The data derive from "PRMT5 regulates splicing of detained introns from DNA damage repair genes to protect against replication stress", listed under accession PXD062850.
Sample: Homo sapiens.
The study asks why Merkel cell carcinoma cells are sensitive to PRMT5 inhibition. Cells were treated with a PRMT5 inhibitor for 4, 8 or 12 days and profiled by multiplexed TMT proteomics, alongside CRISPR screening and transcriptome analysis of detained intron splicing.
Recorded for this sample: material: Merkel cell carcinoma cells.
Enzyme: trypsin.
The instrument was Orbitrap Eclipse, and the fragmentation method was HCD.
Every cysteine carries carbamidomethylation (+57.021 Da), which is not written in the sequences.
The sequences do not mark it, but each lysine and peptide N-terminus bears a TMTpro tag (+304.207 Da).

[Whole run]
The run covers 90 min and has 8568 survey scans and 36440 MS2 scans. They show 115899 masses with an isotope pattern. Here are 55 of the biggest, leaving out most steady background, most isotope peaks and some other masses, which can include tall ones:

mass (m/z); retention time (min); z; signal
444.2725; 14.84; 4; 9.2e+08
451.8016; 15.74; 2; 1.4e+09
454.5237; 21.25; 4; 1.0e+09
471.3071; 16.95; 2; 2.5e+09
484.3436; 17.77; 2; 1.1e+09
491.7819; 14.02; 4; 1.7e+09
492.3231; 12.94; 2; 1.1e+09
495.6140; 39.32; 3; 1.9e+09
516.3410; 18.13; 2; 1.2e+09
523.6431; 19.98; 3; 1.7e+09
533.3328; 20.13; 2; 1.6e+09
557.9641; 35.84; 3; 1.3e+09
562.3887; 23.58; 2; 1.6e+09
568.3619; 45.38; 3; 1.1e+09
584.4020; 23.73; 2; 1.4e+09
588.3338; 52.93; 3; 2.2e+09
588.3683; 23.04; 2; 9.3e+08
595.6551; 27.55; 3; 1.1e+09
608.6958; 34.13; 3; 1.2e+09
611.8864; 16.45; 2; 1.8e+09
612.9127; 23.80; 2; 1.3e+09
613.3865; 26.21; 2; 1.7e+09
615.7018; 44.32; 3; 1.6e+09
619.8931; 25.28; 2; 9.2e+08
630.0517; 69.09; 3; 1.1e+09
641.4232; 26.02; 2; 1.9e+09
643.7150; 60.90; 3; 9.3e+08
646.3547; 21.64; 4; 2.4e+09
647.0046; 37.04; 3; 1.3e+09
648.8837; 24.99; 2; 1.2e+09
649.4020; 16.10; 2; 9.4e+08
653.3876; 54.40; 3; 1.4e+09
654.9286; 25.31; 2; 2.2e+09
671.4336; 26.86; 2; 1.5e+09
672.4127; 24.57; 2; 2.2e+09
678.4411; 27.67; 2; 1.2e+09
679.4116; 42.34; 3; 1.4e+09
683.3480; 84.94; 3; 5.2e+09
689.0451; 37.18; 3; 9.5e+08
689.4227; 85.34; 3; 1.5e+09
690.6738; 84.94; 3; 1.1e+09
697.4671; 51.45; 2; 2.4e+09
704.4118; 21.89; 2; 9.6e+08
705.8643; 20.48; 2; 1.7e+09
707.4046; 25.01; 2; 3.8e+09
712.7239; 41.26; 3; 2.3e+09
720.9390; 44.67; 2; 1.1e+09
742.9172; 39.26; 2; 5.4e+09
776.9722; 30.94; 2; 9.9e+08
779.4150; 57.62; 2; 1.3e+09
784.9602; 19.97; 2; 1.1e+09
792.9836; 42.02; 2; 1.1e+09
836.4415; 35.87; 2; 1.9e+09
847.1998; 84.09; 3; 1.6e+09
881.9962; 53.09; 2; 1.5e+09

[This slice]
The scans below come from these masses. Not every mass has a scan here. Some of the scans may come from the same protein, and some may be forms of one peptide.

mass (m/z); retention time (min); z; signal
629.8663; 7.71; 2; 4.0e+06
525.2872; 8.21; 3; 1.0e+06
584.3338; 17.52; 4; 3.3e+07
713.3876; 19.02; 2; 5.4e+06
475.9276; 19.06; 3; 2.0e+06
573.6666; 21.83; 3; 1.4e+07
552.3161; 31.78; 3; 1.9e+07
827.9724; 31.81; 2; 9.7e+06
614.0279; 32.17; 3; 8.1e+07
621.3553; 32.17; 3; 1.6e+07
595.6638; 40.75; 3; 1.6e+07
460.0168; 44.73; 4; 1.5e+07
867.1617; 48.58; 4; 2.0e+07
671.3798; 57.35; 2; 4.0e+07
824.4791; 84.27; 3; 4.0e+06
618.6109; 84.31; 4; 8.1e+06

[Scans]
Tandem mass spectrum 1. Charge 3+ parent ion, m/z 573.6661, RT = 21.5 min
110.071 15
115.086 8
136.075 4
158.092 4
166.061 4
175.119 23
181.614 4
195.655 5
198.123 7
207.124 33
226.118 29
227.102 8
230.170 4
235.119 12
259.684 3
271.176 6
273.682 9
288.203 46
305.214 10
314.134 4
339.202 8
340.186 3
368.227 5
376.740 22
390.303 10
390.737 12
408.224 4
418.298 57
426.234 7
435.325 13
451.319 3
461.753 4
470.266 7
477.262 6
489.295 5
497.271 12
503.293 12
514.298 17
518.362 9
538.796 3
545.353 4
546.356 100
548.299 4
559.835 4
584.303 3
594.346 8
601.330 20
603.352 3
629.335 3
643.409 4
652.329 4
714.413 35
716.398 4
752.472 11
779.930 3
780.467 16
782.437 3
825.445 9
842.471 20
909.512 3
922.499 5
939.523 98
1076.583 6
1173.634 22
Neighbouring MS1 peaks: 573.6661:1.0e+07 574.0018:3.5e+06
Sequence: LQPHPQLSPEIR
Chance of being right: 99%
Source protein: Bystin (BYSL, Q13895)
Ions assigned:
110.071 15 immonium H
115.086 8 unknown
136.075 4 unknown
158.092 4 y1-17
166.061 4 unknown
175.119 23 y1
181.614 4 unknown
195.655 5 unknown
198.123 7 int QP-28
207.124 33 int PH-28
226.118 29 int QP
227.102 8 int PE
230.170 4 unknown
235.119 12 int PH
259.684 3 unknown
271.176 6 y2-17
273.682 9 unknown
288.203 46 y2
305.214 10 cleaved tag
314.134 4 int SPE
339.202 8 int PQL
340.186 3 int PEI
368.227 5 unknown
376.740 22 unknown
390.303 10 a1
390.737 12 b4^2+
408.224 4 unknown
418.298 57 b1
426.234 7 int PQLS
435.325 13 unknown
451.319 3 unknown
461.753 4 y8-17^2+
470.266 7 y8^2+
477.262 6 unknown
489.295 5 unknown
497.271 12 y4-17
503.293 12 b6^2+
514.298 17 y4
518.362 9 a2
538.796 3 y9^2+
545.353 4 unknown
546.356 100 b2
548.299 4 unknown
559.835 4 b7^2+
584.303 3 y5-17
594.346 8 b8-18^2+
601.330 20 y5
603.352 3 b8^2+
629.335 3 unknown
643.409 4 b3
652.329 4 int PQLSPE
714.413 35 y6
716.398 4 b10^2+
752.472 11 a4
779.930 3 unknown
780.467 16 b4
782.437 3 unknown
825.445 9 y7-17
842.471 20 y7
909.512 3 unknown
922.499 5 y8-17
939.523 98 y8
1076.583 6 y9
1173.634 22 y10

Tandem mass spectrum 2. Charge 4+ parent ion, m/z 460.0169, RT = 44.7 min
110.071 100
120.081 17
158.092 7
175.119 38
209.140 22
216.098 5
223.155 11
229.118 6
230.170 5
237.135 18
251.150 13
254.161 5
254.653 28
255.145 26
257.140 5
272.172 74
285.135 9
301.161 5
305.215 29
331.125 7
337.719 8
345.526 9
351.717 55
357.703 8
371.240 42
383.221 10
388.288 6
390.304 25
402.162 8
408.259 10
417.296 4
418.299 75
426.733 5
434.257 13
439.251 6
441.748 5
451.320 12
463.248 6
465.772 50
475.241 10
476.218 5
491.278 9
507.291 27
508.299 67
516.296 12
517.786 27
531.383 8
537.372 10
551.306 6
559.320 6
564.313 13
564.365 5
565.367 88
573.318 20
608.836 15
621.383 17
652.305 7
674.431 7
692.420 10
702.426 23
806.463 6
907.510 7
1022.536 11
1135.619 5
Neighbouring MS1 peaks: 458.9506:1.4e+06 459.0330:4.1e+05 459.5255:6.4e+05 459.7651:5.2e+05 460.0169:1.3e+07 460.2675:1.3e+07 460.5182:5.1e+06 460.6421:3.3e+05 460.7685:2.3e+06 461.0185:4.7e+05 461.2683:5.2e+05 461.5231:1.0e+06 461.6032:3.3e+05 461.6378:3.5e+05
Sequence: IFHIDTNALHVPR
Chance of being right: 99%
Source protein: Actin-like protein 6B (ACTL6B, O94805)
Ions assigned:
110.071 100 immonium H
120.081 17 immonium F
158.092 7 y1-17
175.119 38 y1
209.140 22 int HV-28
216.098 5 int TN
223.155 11 int HI-28
229.118 6 int ID
230.170 5 unknown
237.135 18 int HV
251.150 13 int HI
254.161 5 y2-18
254.653 28 y4^2+
255.145 26 y2-17
257.140 5 int FH-28
272.172 74 y2
285.135 9 int FH
301.161 5 unknown
305.215 29 cleaved tag
331.125 7 int DTN
337.719 8 unknown
345.526 9 unknown
351.717 55 b3^2+
357.703 8 unknown
371.240 42 y3
383.221 10 unknown
388.288 6 unknown
390.304 25 a1
402.162 8 int DTNA
408.259 10 b4^2+
417.296 4 unknown
418.299 75 b1
426.733 5 unknown
434.257 13 unknown
439.251 6 unknown
441.748 5 unknown
451.320 12 unknown
463.248 6 unknown
465.772 50 b5^2+
475.241 10 unknown
476.218 5 unknown
491.278 9 y4-17
507.291 27 b6-18^2+
508.299 67 y4
516.296 12 b6^2+
517.786 27 unknown
531.383 8 unknown
537.372 10 a2
551.306 6 unknown
559.320 6 unknown
564.313 13 b7-18^2+
564.365 5 unknown
565.367 88 b2
573.318 20 b7^2+
608.836 15 b8^2+
621.383 17 y5
652.305 7 unknown
674.431 7 a3
692.420 10 y6
702.426 23 b3
806.463 6 y7
907.510 7 y8
1022.536 11 y9
1135.619 5 y10

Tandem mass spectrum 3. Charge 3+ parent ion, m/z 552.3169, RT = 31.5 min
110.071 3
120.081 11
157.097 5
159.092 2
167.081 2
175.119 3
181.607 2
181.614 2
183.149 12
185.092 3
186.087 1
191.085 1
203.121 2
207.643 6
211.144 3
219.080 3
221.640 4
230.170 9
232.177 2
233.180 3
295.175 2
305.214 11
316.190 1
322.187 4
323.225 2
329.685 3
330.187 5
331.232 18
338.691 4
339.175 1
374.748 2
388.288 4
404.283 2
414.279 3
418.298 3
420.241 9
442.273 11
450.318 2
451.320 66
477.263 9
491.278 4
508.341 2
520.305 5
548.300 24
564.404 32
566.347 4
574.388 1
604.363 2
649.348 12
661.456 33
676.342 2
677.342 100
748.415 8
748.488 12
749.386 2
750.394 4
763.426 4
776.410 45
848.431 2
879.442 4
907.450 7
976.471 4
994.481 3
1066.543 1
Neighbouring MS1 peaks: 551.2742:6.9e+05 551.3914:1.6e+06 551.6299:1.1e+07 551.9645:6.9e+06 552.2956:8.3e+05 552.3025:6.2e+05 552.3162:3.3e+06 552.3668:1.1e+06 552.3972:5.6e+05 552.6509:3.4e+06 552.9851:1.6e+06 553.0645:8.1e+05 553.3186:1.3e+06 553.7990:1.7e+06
Sequence: DGAEVMSPLK
Chance of being right: 99%
Source protein: Actin-like protein 6B (ACTL6B, O94805)
Ions assigned:
110.071 3 unknown
120.081 11 unknown
157.097 5 int SP-28
159.092 2 unknown
167.081 2 int SP-18
175.119 3 unknown
181.607 2 unknown
181.614 2 unknown
183.149 12 int PL-28
185.092 3 int SP
186.087 1 unknown
191.085 1 int MS-28
203.121 2 unknown
207.643 6 unknown
211.144 3 int PL
219.080 3 int MS
221.640 4 unknown
230.170 9 unknown
232.177 2 unknown
233.180 3 unknown
295.175 2 unknown
305.214 11 cleaved tag
316.190 1 unknown
322.187 4 unknown
323.225 2 unknown
329.685 3 unknown
330.187 5 unknown
331.232 18 y3^2+
338.691 4 unknown
339.175 1 unknown
374.748 2 y4^2+
388.288 4 unknown
404.283 2 unknown
414.279 3 unknown
418.298 3 unknown
420.241 9 b1
442.273 11 unknown
450.318 2 unknown
451.320 66 y1
477.263 9 b2
491.278 4 unknown
508.341 2 unknown
520.305 5 a3
548.300 24 b3
564.404 32 y2
566.347 4 unknown
574.388 1 unknown
604.363 2 unknown
649.348 12 a4
661.456 33 y3
676.342 2 unknown
677.342 100 b4
748.415 8 a5
748.488 12 y4
749.386 2 unknown
750.394 4 unknown
763.426 4 unknown
776.410 45 b5
848.431 2 unknown
879.442 4 unknown
907.450 7 b6
976.471 4 b7-18
994.481 3 b7
1066.543 1 unknown

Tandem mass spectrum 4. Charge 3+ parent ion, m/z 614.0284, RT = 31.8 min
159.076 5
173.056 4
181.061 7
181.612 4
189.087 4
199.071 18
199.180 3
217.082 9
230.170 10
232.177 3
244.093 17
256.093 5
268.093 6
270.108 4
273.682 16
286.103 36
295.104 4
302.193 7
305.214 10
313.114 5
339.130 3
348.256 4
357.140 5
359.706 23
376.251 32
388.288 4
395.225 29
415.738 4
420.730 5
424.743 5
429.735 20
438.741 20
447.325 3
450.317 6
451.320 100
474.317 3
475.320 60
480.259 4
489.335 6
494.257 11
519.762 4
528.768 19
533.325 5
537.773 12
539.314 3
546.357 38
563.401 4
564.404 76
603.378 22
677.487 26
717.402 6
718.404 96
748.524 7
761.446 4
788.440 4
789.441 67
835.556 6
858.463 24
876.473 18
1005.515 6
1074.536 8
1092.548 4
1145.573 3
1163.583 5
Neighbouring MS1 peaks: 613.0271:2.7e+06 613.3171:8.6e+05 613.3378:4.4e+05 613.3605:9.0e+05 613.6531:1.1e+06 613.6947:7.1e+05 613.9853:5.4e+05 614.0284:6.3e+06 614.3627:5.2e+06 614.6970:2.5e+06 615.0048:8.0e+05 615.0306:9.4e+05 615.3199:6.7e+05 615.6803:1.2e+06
Sequence: AVAGDASESALLK
Chance of being right: 99%
Source protein: Sodium/potassium-transporting ATPase subunit alpha-1 (ATP1A1, P05023)
Ions assigned:
159.076 5 int AS
173.056 4 int GD
181.061 7 unknown
181.612 4 unknown
189.087 4 int SE-28
199.071 18 int SE-18
199.180 3 unknown
217.082 9 int SE
230.170 10 unknown
232.177 3 unknown
244.093 17 int AGD
256.093 5 unknown
268.093 6 unknown
270.108 4 unknown
273.682 16 unknown
286.103 36 unknown
295.104 4 unknown
302.193 7 unknown
305.214 10 cleaved tag
313.114 5 unknown
339.130 3 unknown
348.256 4 a1
357.140 5 unknown
359.706 23 unknown
376.251 32 b1
388.288 4 unknown
395.225 29 unknown
415.738 4 unknown
420.730 5 unknown
424.743 5 unknown
429.735 20 unknown
438.741 20 unknown
447.325 3 a2
450.317 6 unknown
451.320 100 y1
474.317 3 unknown
475.320 60 b2
480.259 4 unknown
489.335 6 unknown
494.257 11 unknown
519.762 4 unknown
528.768 19 unknown
533.325 5 unknown
537.773 12 unknown
539.314 3 unknown
546.357 38 b3
563.401 4 unknown
564.404 76 y2
603.378 22 b4
677.487 26 y3
717.402 6 unknown
718.404 96 b5
748.524 7 y4
761.446 4 a6
788.440 4 unknown
789.441 67 b6
835.556 6 y5
858.463 24 b7-18
876.473 18 b7
1005.515 6 b8
1074.536 8 b9-18
1092.548 4 b9
1145.573 3 b10-18
1163.583 5 b10

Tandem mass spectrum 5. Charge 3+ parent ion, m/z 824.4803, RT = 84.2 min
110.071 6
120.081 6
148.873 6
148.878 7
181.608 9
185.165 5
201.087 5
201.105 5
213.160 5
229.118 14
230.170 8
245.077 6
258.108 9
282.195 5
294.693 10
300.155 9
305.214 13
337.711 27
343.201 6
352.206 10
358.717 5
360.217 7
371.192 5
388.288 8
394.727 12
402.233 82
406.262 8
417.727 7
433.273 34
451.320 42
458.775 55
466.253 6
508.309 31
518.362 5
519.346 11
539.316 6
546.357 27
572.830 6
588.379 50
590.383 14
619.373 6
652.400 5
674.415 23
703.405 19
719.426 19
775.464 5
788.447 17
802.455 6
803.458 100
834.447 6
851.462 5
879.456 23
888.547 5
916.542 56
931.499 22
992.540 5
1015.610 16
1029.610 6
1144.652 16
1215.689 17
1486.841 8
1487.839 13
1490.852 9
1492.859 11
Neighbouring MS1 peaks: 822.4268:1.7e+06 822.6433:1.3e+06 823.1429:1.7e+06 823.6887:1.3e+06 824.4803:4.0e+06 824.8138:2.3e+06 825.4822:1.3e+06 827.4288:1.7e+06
Sequence: QIQELVEAIVLPMN(+0.98)HK
Chance of being right: 99%
Source protein: 26S proteasome regulatory subunit 6A (PSMC3, P17980)
Ions assigned:
110.071 6 immonium H
120.081 6 unknown
148.873 6 unknown
148.878 7 unknown
181.608 9 unknown
185.165 5 int LV-28
201.087 5 int EA
201.105 5 unknown
213.160 5 int LV
229.118 14 int VE
230.170 8 unknown
245.077 6 unknown
258.108 9 int QE
282.195 5 unknown
294.693 10 y2^2+
300.155 9 int VEA
305.214 13 cleaved tag
337.711 27 unknown
343.201 6 unknown
352.206 10 y3^2+
358.717 5 unknown
360.217 7 unknown
371.192 5 int IQE
388.288 8 unknown
394.727 12 unknown
402.233 82 unknown
406.262 8 unknown
417.727 7 y4^2+
433.273 34 b1
451.320 42 y1
458.775 55 unknown
466.253 6 y5^2+
508.309 31 unknown
518.362 5 a2
519.346 11 unknown
539.316 6 unknown
546.357 27 b2
572.830 6 unknown
588.379 50 y2
590.383 14 unknown
619.373 6 unknown
652.400 5 unknown
674.415 23 b3
703.405 19 y3
719.426 19 unknown
775.464 5 a4
788.447 17 unknown
802.455 6 unknown
803.458 100 b4
834.447 6 y4
851.462 5 unknown
879.456 23 unknown
888.547 5 a5
916.542 56 b5
931.499 22 y5
992.540 5 unknown
1015.610 16 b6
1029.610 6 unknown
1144.652 16 b7
1215.689 17 b8
1486.841 8 unknown
1487.839 13 unknown
1490.852 9 unknown
1492.859 11 unknown

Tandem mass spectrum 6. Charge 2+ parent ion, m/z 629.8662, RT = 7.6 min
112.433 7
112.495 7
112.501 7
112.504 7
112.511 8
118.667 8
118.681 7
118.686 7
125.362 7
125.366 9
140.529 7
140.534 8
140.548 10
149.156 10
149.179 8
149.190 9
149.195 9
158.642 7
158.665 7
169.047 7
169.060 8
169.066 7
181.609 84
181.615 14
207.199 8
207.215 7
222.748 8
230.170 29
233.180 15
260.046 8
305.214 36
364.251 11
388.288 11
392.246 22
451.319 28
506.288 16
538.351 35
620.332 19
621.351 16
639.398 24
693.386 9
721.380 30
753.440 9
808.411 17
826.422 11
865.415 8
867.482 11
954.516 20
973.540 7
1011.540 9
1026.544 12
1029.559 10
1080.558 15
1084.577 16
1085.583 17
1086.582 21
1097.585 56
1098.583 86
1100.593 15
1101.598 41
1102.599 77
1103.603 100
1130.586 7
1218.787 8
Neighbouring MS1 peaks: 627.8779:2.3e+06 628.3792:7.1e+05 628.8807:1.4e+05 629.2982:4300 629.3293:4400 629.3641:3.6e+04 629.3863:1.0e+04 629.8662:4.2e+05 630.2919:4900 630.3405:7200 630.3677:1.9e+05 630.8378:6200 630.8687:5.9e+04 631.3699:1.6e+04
Sequence: GSGNTSK
Chance of being right: 25%
Other possibilities: SGGNTSK 5%
These differ by one swap of neighbours.
Source protein: Neugrin (NGRN, Q9NPE2), if the peptide is right
Ions assigned under the best match:
112.433 7 unknown
112.495 7 unknown
112.501 7 unknown
112.504 7 unknown
112.511 8 unknown
118.667 8 unknown
118.681 7 unknown
118.686 7 unknown
125.362 7 unknown
125.366 9 unknown
140.529 7 unknown
140.534 8 unknown
140.548 10 unknown
149.156 10 unknown
149.179 8 unknown
149.190 9 unknown
149.195 9 unknown
158.642 7 unknown
158.665 7 unknown
169.047 7 unknown
169.060 8 unknown
169.066 7 unknown
181.609 84 unknown
181.615 14 unknown
207.199 8 unknown
207.215 7 unknown
222.748 8 unknown
230.170 29 unknown
233.180 15 unknown
260.046 8 unknown
305.214 36 cleaved tag
364.251 11 unknown
388.288 11 unknown
392.246 22 unknown
451.319 28 y1
506.288 16 b3
538.351 35 y2
620.332 19 b4
621.351 16 p-17^2+
639.398 24 y3
693.386 9 a5
721.380 30 b5
753.440 9 y4
808.411 17 b6
826.422 11 unknown
865.415 8 unknown
867.482 11 unknown
954.516 20 unknown
973.540 7 unknown
1011.540 9 unknown
1026.544 12 unknown
1029.559 10 unknown
1080.558 15 unknown
1084.577 16 unknown
1085.583 17 unknown
1086.582 21 unknown
1097.585 56 unknown
1098.583 86 unknown
1100.593 15 unknown
1101.598 41 unknown
1102.599 77 unknown
1103.603 100 unknown
1130.586 7 unknown
1218.787 8 unknown

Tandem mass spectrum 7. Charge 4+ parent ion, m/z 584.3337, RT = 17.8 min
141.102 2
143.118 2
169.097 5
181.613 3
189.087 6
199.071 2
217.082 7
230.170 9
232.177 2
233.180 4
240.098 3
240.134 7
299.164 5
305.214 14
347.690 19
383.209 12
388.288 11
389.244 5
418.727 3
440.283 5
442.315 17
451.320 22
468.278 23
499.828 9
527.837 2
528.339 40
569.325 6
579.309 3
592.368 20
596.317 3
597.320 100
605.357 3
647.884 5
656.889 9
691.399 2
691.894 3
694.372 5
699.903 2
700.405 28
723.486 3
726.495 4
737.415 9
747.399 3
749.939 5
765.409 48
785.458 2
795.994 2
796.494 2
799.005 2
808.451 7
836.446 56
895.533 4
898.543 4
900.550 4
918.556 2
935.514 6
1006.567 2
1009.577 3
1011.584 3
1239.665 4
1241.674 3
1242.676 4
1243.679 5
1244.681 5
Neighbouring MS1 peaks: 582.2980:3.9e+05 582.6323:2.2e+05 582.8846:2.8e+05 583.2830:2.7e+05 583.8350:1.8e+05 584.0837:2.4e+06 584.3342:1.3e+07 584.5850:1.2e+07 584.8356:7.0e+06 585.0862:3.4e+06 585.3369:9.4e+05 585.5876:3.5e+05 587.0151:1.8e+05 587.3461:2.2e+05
Sequence: YEPAAVSEQGDKK
Chance of being right: 99%
Source protein: Sodium/potassium-transporting ATPase subunit alpha-1 (ATP1A1, P05023)
Ions assigned:
141.102 2 int PA-28
143.118 2 unknown
169.097 5 int PA
181.613 3 unknown
189.087 6 int SE-28
199.071 2 int SE-18
217.082 7 int SE
230.170 9 unknown
232.177 2 unknown
233.180 4 unknown
240.098 3 unknown
240.134 7 int PAA
299.164 5 unknown
305.214 14 cleaved tag
347.690 19 unknown
383.209 12 unknown
388.288 11 unknown
389.244 5 unknown
418.727 3 unknown
440.283 5 a1
442.315 17 y2^2+
451.320 22 y1
468.278 23 b1
499.828 9 y3^2+
527.837 2 unknown
528.339 40 y4^2+
569.325 6 a2
579.309 3 b2-18
592.368 20 y5^2+
596.317 3 unknown
597.320 100 b2
605.357 3 int GDK
647.884 5 y6-18^2+
656.889 9 y6^2+
691.399 2 y7-18^2+
691.894 3 y7-17^2+
694.372 5 b3
699.903 2 unknown
700.405 28 y7^2+
723.486 3 unknown
726.495 4 unknown
737.415 9 a4
747.399 3 b4-18
749.939 5 y8^2+
765.409 48 b4
785.458 2 y9^2+
795.994 2 unknown
796.494 2 unknown
799.005 2 unknown
808.451 7 a5
836.446 56 b5
895.533 4 unknown
898.543 4 unknown
900.550 4 unknown
918.556 2 unknown
935.514 6 b6
1006.567 2 unknown
1009.577 3 unknown
1011.584 3 unknown
1239.665 4 unknown
1241.674 3 unknown
1242.676 4 unknown
1243.679 5 unknown
1244.681 5 unknown

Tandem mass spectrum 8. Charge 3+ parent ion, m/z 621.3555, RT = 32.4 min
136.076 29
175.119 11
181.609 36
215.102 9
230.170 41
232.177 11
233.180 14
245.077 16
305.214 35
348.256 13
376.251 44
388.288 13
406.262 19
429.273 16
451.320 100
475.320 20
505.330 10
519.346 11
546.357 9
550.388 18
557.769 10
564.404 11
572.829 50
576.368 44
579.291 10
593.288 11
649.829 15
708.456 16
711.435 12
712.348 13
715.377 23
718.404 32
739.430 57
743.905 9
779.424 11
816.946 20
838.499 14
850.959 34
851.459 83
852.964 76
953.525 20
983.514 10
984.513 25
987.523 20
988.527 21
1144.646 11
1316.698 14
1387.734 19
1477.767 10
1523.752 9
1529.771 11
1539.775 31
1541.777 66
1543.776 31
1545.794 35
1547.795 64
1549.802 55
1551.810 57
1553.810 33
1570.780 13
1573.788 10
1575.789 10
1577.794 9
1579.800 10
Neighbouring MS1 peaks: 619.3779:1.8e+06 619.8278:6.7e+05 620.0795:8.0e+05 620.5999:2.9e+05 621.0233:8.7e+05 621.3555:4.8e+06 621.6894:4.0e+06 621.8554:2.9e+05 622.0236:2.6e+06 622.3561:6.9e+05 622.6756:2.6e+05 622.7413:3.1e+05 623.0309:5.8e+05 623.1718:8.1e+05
Sequence: TLGYVDEAGTVK at M+1
Chance of being right: 80%
Source protein: Superkiller complex protein 2 (SKIC2, Q15477), if the peptide is right
Ions assigned:
136.076 29 immonium Y
175.119 11 unknown
181.609 36 unknown
215.102 9 unknown
230.170 41 unknown
232.177 11 unknown
233.180 14 unknown
245.077 16 unknown
305.214 35 cleaved tag
348.256 13 unknown
376.251 44 unknown
388.288 13 unknown
406.262 19 b1
429.273 16 unknown
451.320 100 y1
475.320 20 unknown
505.330 10 unknown
519.346 11 b2
546.357 9 unknown
550.388 18 y2
557.769 10 unknown
564.404 11 unknown
572.829 50 unknown
576.368 44 b3
579.291 10 unknown
593.288 11 unknown
649.829 15 unknown
708.456 16 y4
711.435 12 a4
712.348 13 unknown
715.377 23 unknown
718.404 32 unknown
739.430 57 b4
743.905 9 unknown
779.424 11 unknown
816.946 20 unknown
838.499 14 b5
850.959 34 unknown
851.459 83 unknown
852.964 76 unknown
953.525 20 b6
983.514 10 unknown
984.513 25 unknown
987.523 20 unknown
988.527 21 unknown
1144.646 11 unknown
1316.698 14 unknown
1387.734 19 unknown
1477.767 10 unknown
1523.752 9 unknown
1529.771 11 unknown
1539.775 31 unknown
1541.777 66 unknown
1543.776 31 unknown
1545.794 35 unknown
1547.795 64 unknown
1549.802 55 unknown
1551.810 57 unknown
1553.810 33 unknown
1570.780 13 unknown
1573.788 10 unknown
1575.789 10 unknown
1577.794 9 unknown
1579.800 10 unknown

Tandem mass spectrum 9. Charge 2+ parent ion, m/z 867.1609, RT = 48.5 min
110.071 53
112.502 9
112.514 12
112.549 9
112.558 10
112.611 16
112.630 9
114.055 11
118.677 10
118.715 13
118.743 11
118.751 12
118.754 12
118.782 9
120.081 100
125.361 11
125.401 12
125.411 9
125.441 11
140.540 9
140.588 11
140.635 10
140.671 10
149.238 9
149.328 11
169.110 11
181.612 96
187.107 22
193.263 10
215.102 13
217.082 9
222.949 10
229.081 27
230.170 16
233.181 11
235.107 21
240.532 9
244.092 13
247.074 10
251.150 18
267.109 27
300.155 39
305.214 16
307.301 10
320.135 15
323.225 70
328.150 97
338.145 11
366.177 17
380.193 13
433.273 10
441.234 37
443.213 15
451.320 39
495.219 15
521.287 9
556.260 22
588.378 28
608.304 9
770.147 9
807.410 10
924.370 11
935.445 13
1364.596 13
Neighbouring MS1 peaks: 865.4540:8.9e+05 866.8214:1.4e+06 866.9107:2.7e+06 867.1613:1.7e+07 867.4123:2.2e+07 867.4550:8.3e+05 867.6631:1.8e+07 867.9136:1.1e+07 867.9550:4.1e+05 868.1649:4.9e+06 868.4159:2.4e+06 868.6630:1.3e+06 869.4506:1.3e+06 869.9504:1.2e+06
Sequence: not identified

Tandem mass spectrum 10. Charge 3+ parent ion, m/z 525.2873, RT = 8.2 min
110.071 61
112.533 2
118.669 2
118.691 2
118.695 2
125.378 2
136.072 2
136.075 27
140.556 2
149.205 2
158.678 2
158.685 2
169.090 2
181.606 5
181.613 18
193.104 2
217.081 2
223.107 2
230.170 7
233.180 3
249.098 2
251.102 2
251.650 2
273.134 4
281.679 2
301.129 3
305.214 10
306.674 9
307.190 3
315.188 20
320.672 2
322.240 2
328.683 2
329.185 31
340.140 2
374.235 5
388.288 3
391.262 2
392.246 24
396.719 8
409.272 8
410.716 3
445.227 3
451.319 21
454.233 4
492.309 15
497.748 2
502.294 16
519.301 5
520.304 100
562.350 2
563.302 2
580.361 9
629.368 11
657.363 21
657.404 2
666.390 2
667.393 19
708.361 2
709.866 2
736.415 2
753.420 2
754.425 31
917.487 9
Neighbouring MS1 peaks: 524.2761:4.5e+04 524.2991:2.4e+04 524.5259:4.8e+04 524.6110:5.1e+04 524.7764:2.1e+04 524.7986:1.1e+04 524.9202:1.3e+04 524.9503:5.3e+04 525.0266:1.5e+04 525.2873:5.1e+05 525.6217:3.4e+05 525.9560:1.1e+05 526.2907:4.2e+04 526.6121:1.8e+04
Sequence: SQHYSSEK
Chance of being right: 99%
Source protein: Monocarboxylate transporter 1 (SLC16A1, P53985)
Ions assigned:
110.071 61 immonium H
112.533 2 unknown
118.669 2 unknown
118.691 2 unknown
118.695 2 unknown
125.378 2 unknown
136.072 2 unknown
136.075 27 immonium Y
140.556 2 unknown
149.205 2 unknown
158.678 2 unknown
158.685 2 unknown
169.090 2 unknown
181.606 5 unknown
181.613 18 unknown
193.104 2 unknown
217.081 2 int SE
223.107 2 int YS-28
230.170 7 unknown
233.180 3 unknown
249.098 2 unknown
251.102 2 int YS
251.650 2 unknown
273.134 4 int HY-28
281.679 2 y2-18^2+
301.129 3 int HY
305.214 10 cleaved tag
306.674 9 unknown
307.190 3 unknown
315.188 20 unknown
320.672 2 b3-17^2+
322.240 2 unknown
328.683 2 unknown
329.185 31 b3^2+
340.140 2 unknown
374.235 5 unknown
388.288 3 unknown
391.262 2 unknown
392.246 24 b1
396.719 8 unknown
409.272 8 unknown
410.716 3 b4^2+
445.227 3 b5-18^2+
451.319 21 y1
454.233 4 b5^2+
492.309 15 a2
497.748 2 b6^2+
502.294 16 b2-18
519.301 5 unknown
520.304 100 b2
562.350 2 y2-18
563.302 2 unknown
580.361 9 y2
629.368 11 a3
657.363 21 b3
657.404 2 unknown
666.390 2 unknown
667.393 19 y3
708.361 2 unknown
709.866 2 unknown
736.415 2 y4-18
753.420 2 unknown
754.425 31 y4
917.487 9 y5

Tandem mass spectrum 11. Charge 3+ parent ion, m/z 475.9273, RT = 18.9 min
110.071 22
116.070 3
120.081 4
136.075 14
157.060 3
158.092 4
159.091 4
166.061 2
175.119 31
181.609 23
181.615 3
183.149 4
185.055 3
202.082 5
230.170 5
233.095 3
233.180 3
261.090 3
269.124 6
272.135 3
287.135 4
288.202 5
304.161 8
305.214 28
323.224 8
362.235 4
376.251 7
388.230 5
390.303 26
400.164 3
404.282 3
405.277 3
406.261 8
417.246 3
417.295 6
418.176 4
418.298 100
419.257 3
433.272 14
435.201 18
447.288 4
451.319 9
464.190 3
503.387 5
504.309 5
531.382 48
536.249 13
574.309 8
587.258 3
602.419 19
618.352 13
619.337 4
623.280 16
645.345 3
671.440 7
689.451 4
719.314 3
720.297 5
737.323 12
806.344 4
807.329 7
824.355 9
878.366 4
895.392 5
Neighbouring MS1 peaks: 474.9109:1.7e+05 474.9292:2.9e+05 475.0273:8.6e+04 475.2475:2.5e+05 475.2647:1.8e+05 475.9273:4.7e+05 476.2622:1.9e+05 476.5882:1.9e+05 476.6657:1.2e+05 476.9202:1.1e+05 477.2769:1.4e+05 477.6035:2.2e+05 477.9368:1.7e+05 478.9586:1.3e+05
Sequence: LIASNSTMER
Chance of being right: 99%
Source protein: Actin-like protein 6B (ACTL6B, O94805)
Ions assigned:
110.071 22 unknown
116.070 3 unknown
120.081 4 unknown
136.075 14 unknown
157.060 3 unknown
158.092 4 y1-17
159.091 4 unknown
166.061 2 unknown
175.119 31 y1
181.609 23 unknown
181.615 3 unknown
183.149 4 unknown
185.055 3 unknown
202.082 5 int SN
230.170 5 unknown
233.095 3 int TM
233.180 3 unknown
261.090 3 int ME
269.124 6 unknown
272.135 3 unknown
287.135 4 y2-17
288.202 5 unknown
304.161 8 y2
305.214 28 cleaved tag
323.224 8 unknown
362.235 4 unknown
376.251 7 unknown
388.230 5 unknown
390.303 26 a1
400.164 3 unknown
404.282 3 unknown
405.277 3 unknown
406.261 8 unknown
417.246 3 unknown
417.295 6 unknown
418.176 4 y3-17
418.298 100 b1
419.257 3 unknown
433.272 14 unknown
435.201 18 y3
447.288 4 unknown
451.319 9 unknown
464.190 3 unknown
503.387 5 a2
504.309 5 unknown
531.382 48 b2
536.249 13 y4
574.309 8 unknown
587.258 3 unknown
602.419 19 b3
618.352 13 unknown
619.337 4 unknown
623.280 16 y5
645.345 3 unknown
671.440 7 b4-18
689.451 4 b4
719.314 3 y6-18
720.297 5 y6-17
737.323 12 y6
806.344 4 y7-18
807.329 7 y7-17
824.355 9 y7
878.366 4 y8-17
895.392 5 y8

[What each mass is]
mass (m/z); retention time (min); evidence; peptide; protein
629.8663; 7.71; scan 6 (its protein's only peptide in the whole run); GSGNTSK (only a guess); NGRN, if the peptide is right (rests on one peptide)
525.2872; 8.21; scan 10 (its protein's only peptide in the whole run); SQHYSSEK; SLC16A1 (rests on one peptide)
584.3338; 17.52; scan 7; YEPAAVSEQGDKK; ATP1A1
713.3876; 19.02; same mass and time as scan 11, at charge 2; LIASNSTMER; ACTL6B
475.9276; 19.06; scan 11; LIASNSTMER; ACTL6B
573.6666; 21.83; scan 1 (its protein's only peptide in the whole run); LQPHPQLSPEIR; BYSL (rests on one peptide)
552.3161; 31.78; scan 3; DGAEVMSPLK; ACTL6B
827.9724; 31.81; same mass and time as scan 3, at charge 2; DGAEVMSPLK; ACTL6B
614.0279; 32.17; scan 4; AVAGDASESALLK; ATP1A1
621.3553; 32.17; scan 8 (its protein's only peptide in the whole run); TLGYVDEAGTVK at M+1 (uncertain); SKIC2, if the peptide is right (rests on one peptide)
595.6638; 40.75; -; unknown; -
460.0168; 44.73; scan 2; IFHIDTNALHVPR; ACTL6B
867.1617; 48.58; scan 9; unknown; -
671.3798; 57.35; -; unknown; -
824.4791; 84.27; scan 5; QIQELVEAIVLPMN(+0.98)HK; PSMC3
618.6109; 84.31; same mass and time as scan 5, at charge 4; QIQELVEAIVLPMN(+0.98)HK; PSMC3

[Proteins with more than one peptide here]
- Scans 2, 3 and 11: 3 peptides of Actin-like protein 6B (ACTL6B, O94805). These scans cover residues 64-86 and 377-386 of its 426 residues.
- Scans 4 and 7: 2 peptides of Sodium/potassium-transporting ATPase subunit alpha-1 (ATP1A1, P05023). These scans cover residues 10-22 and 446-458 of its 1023 residues.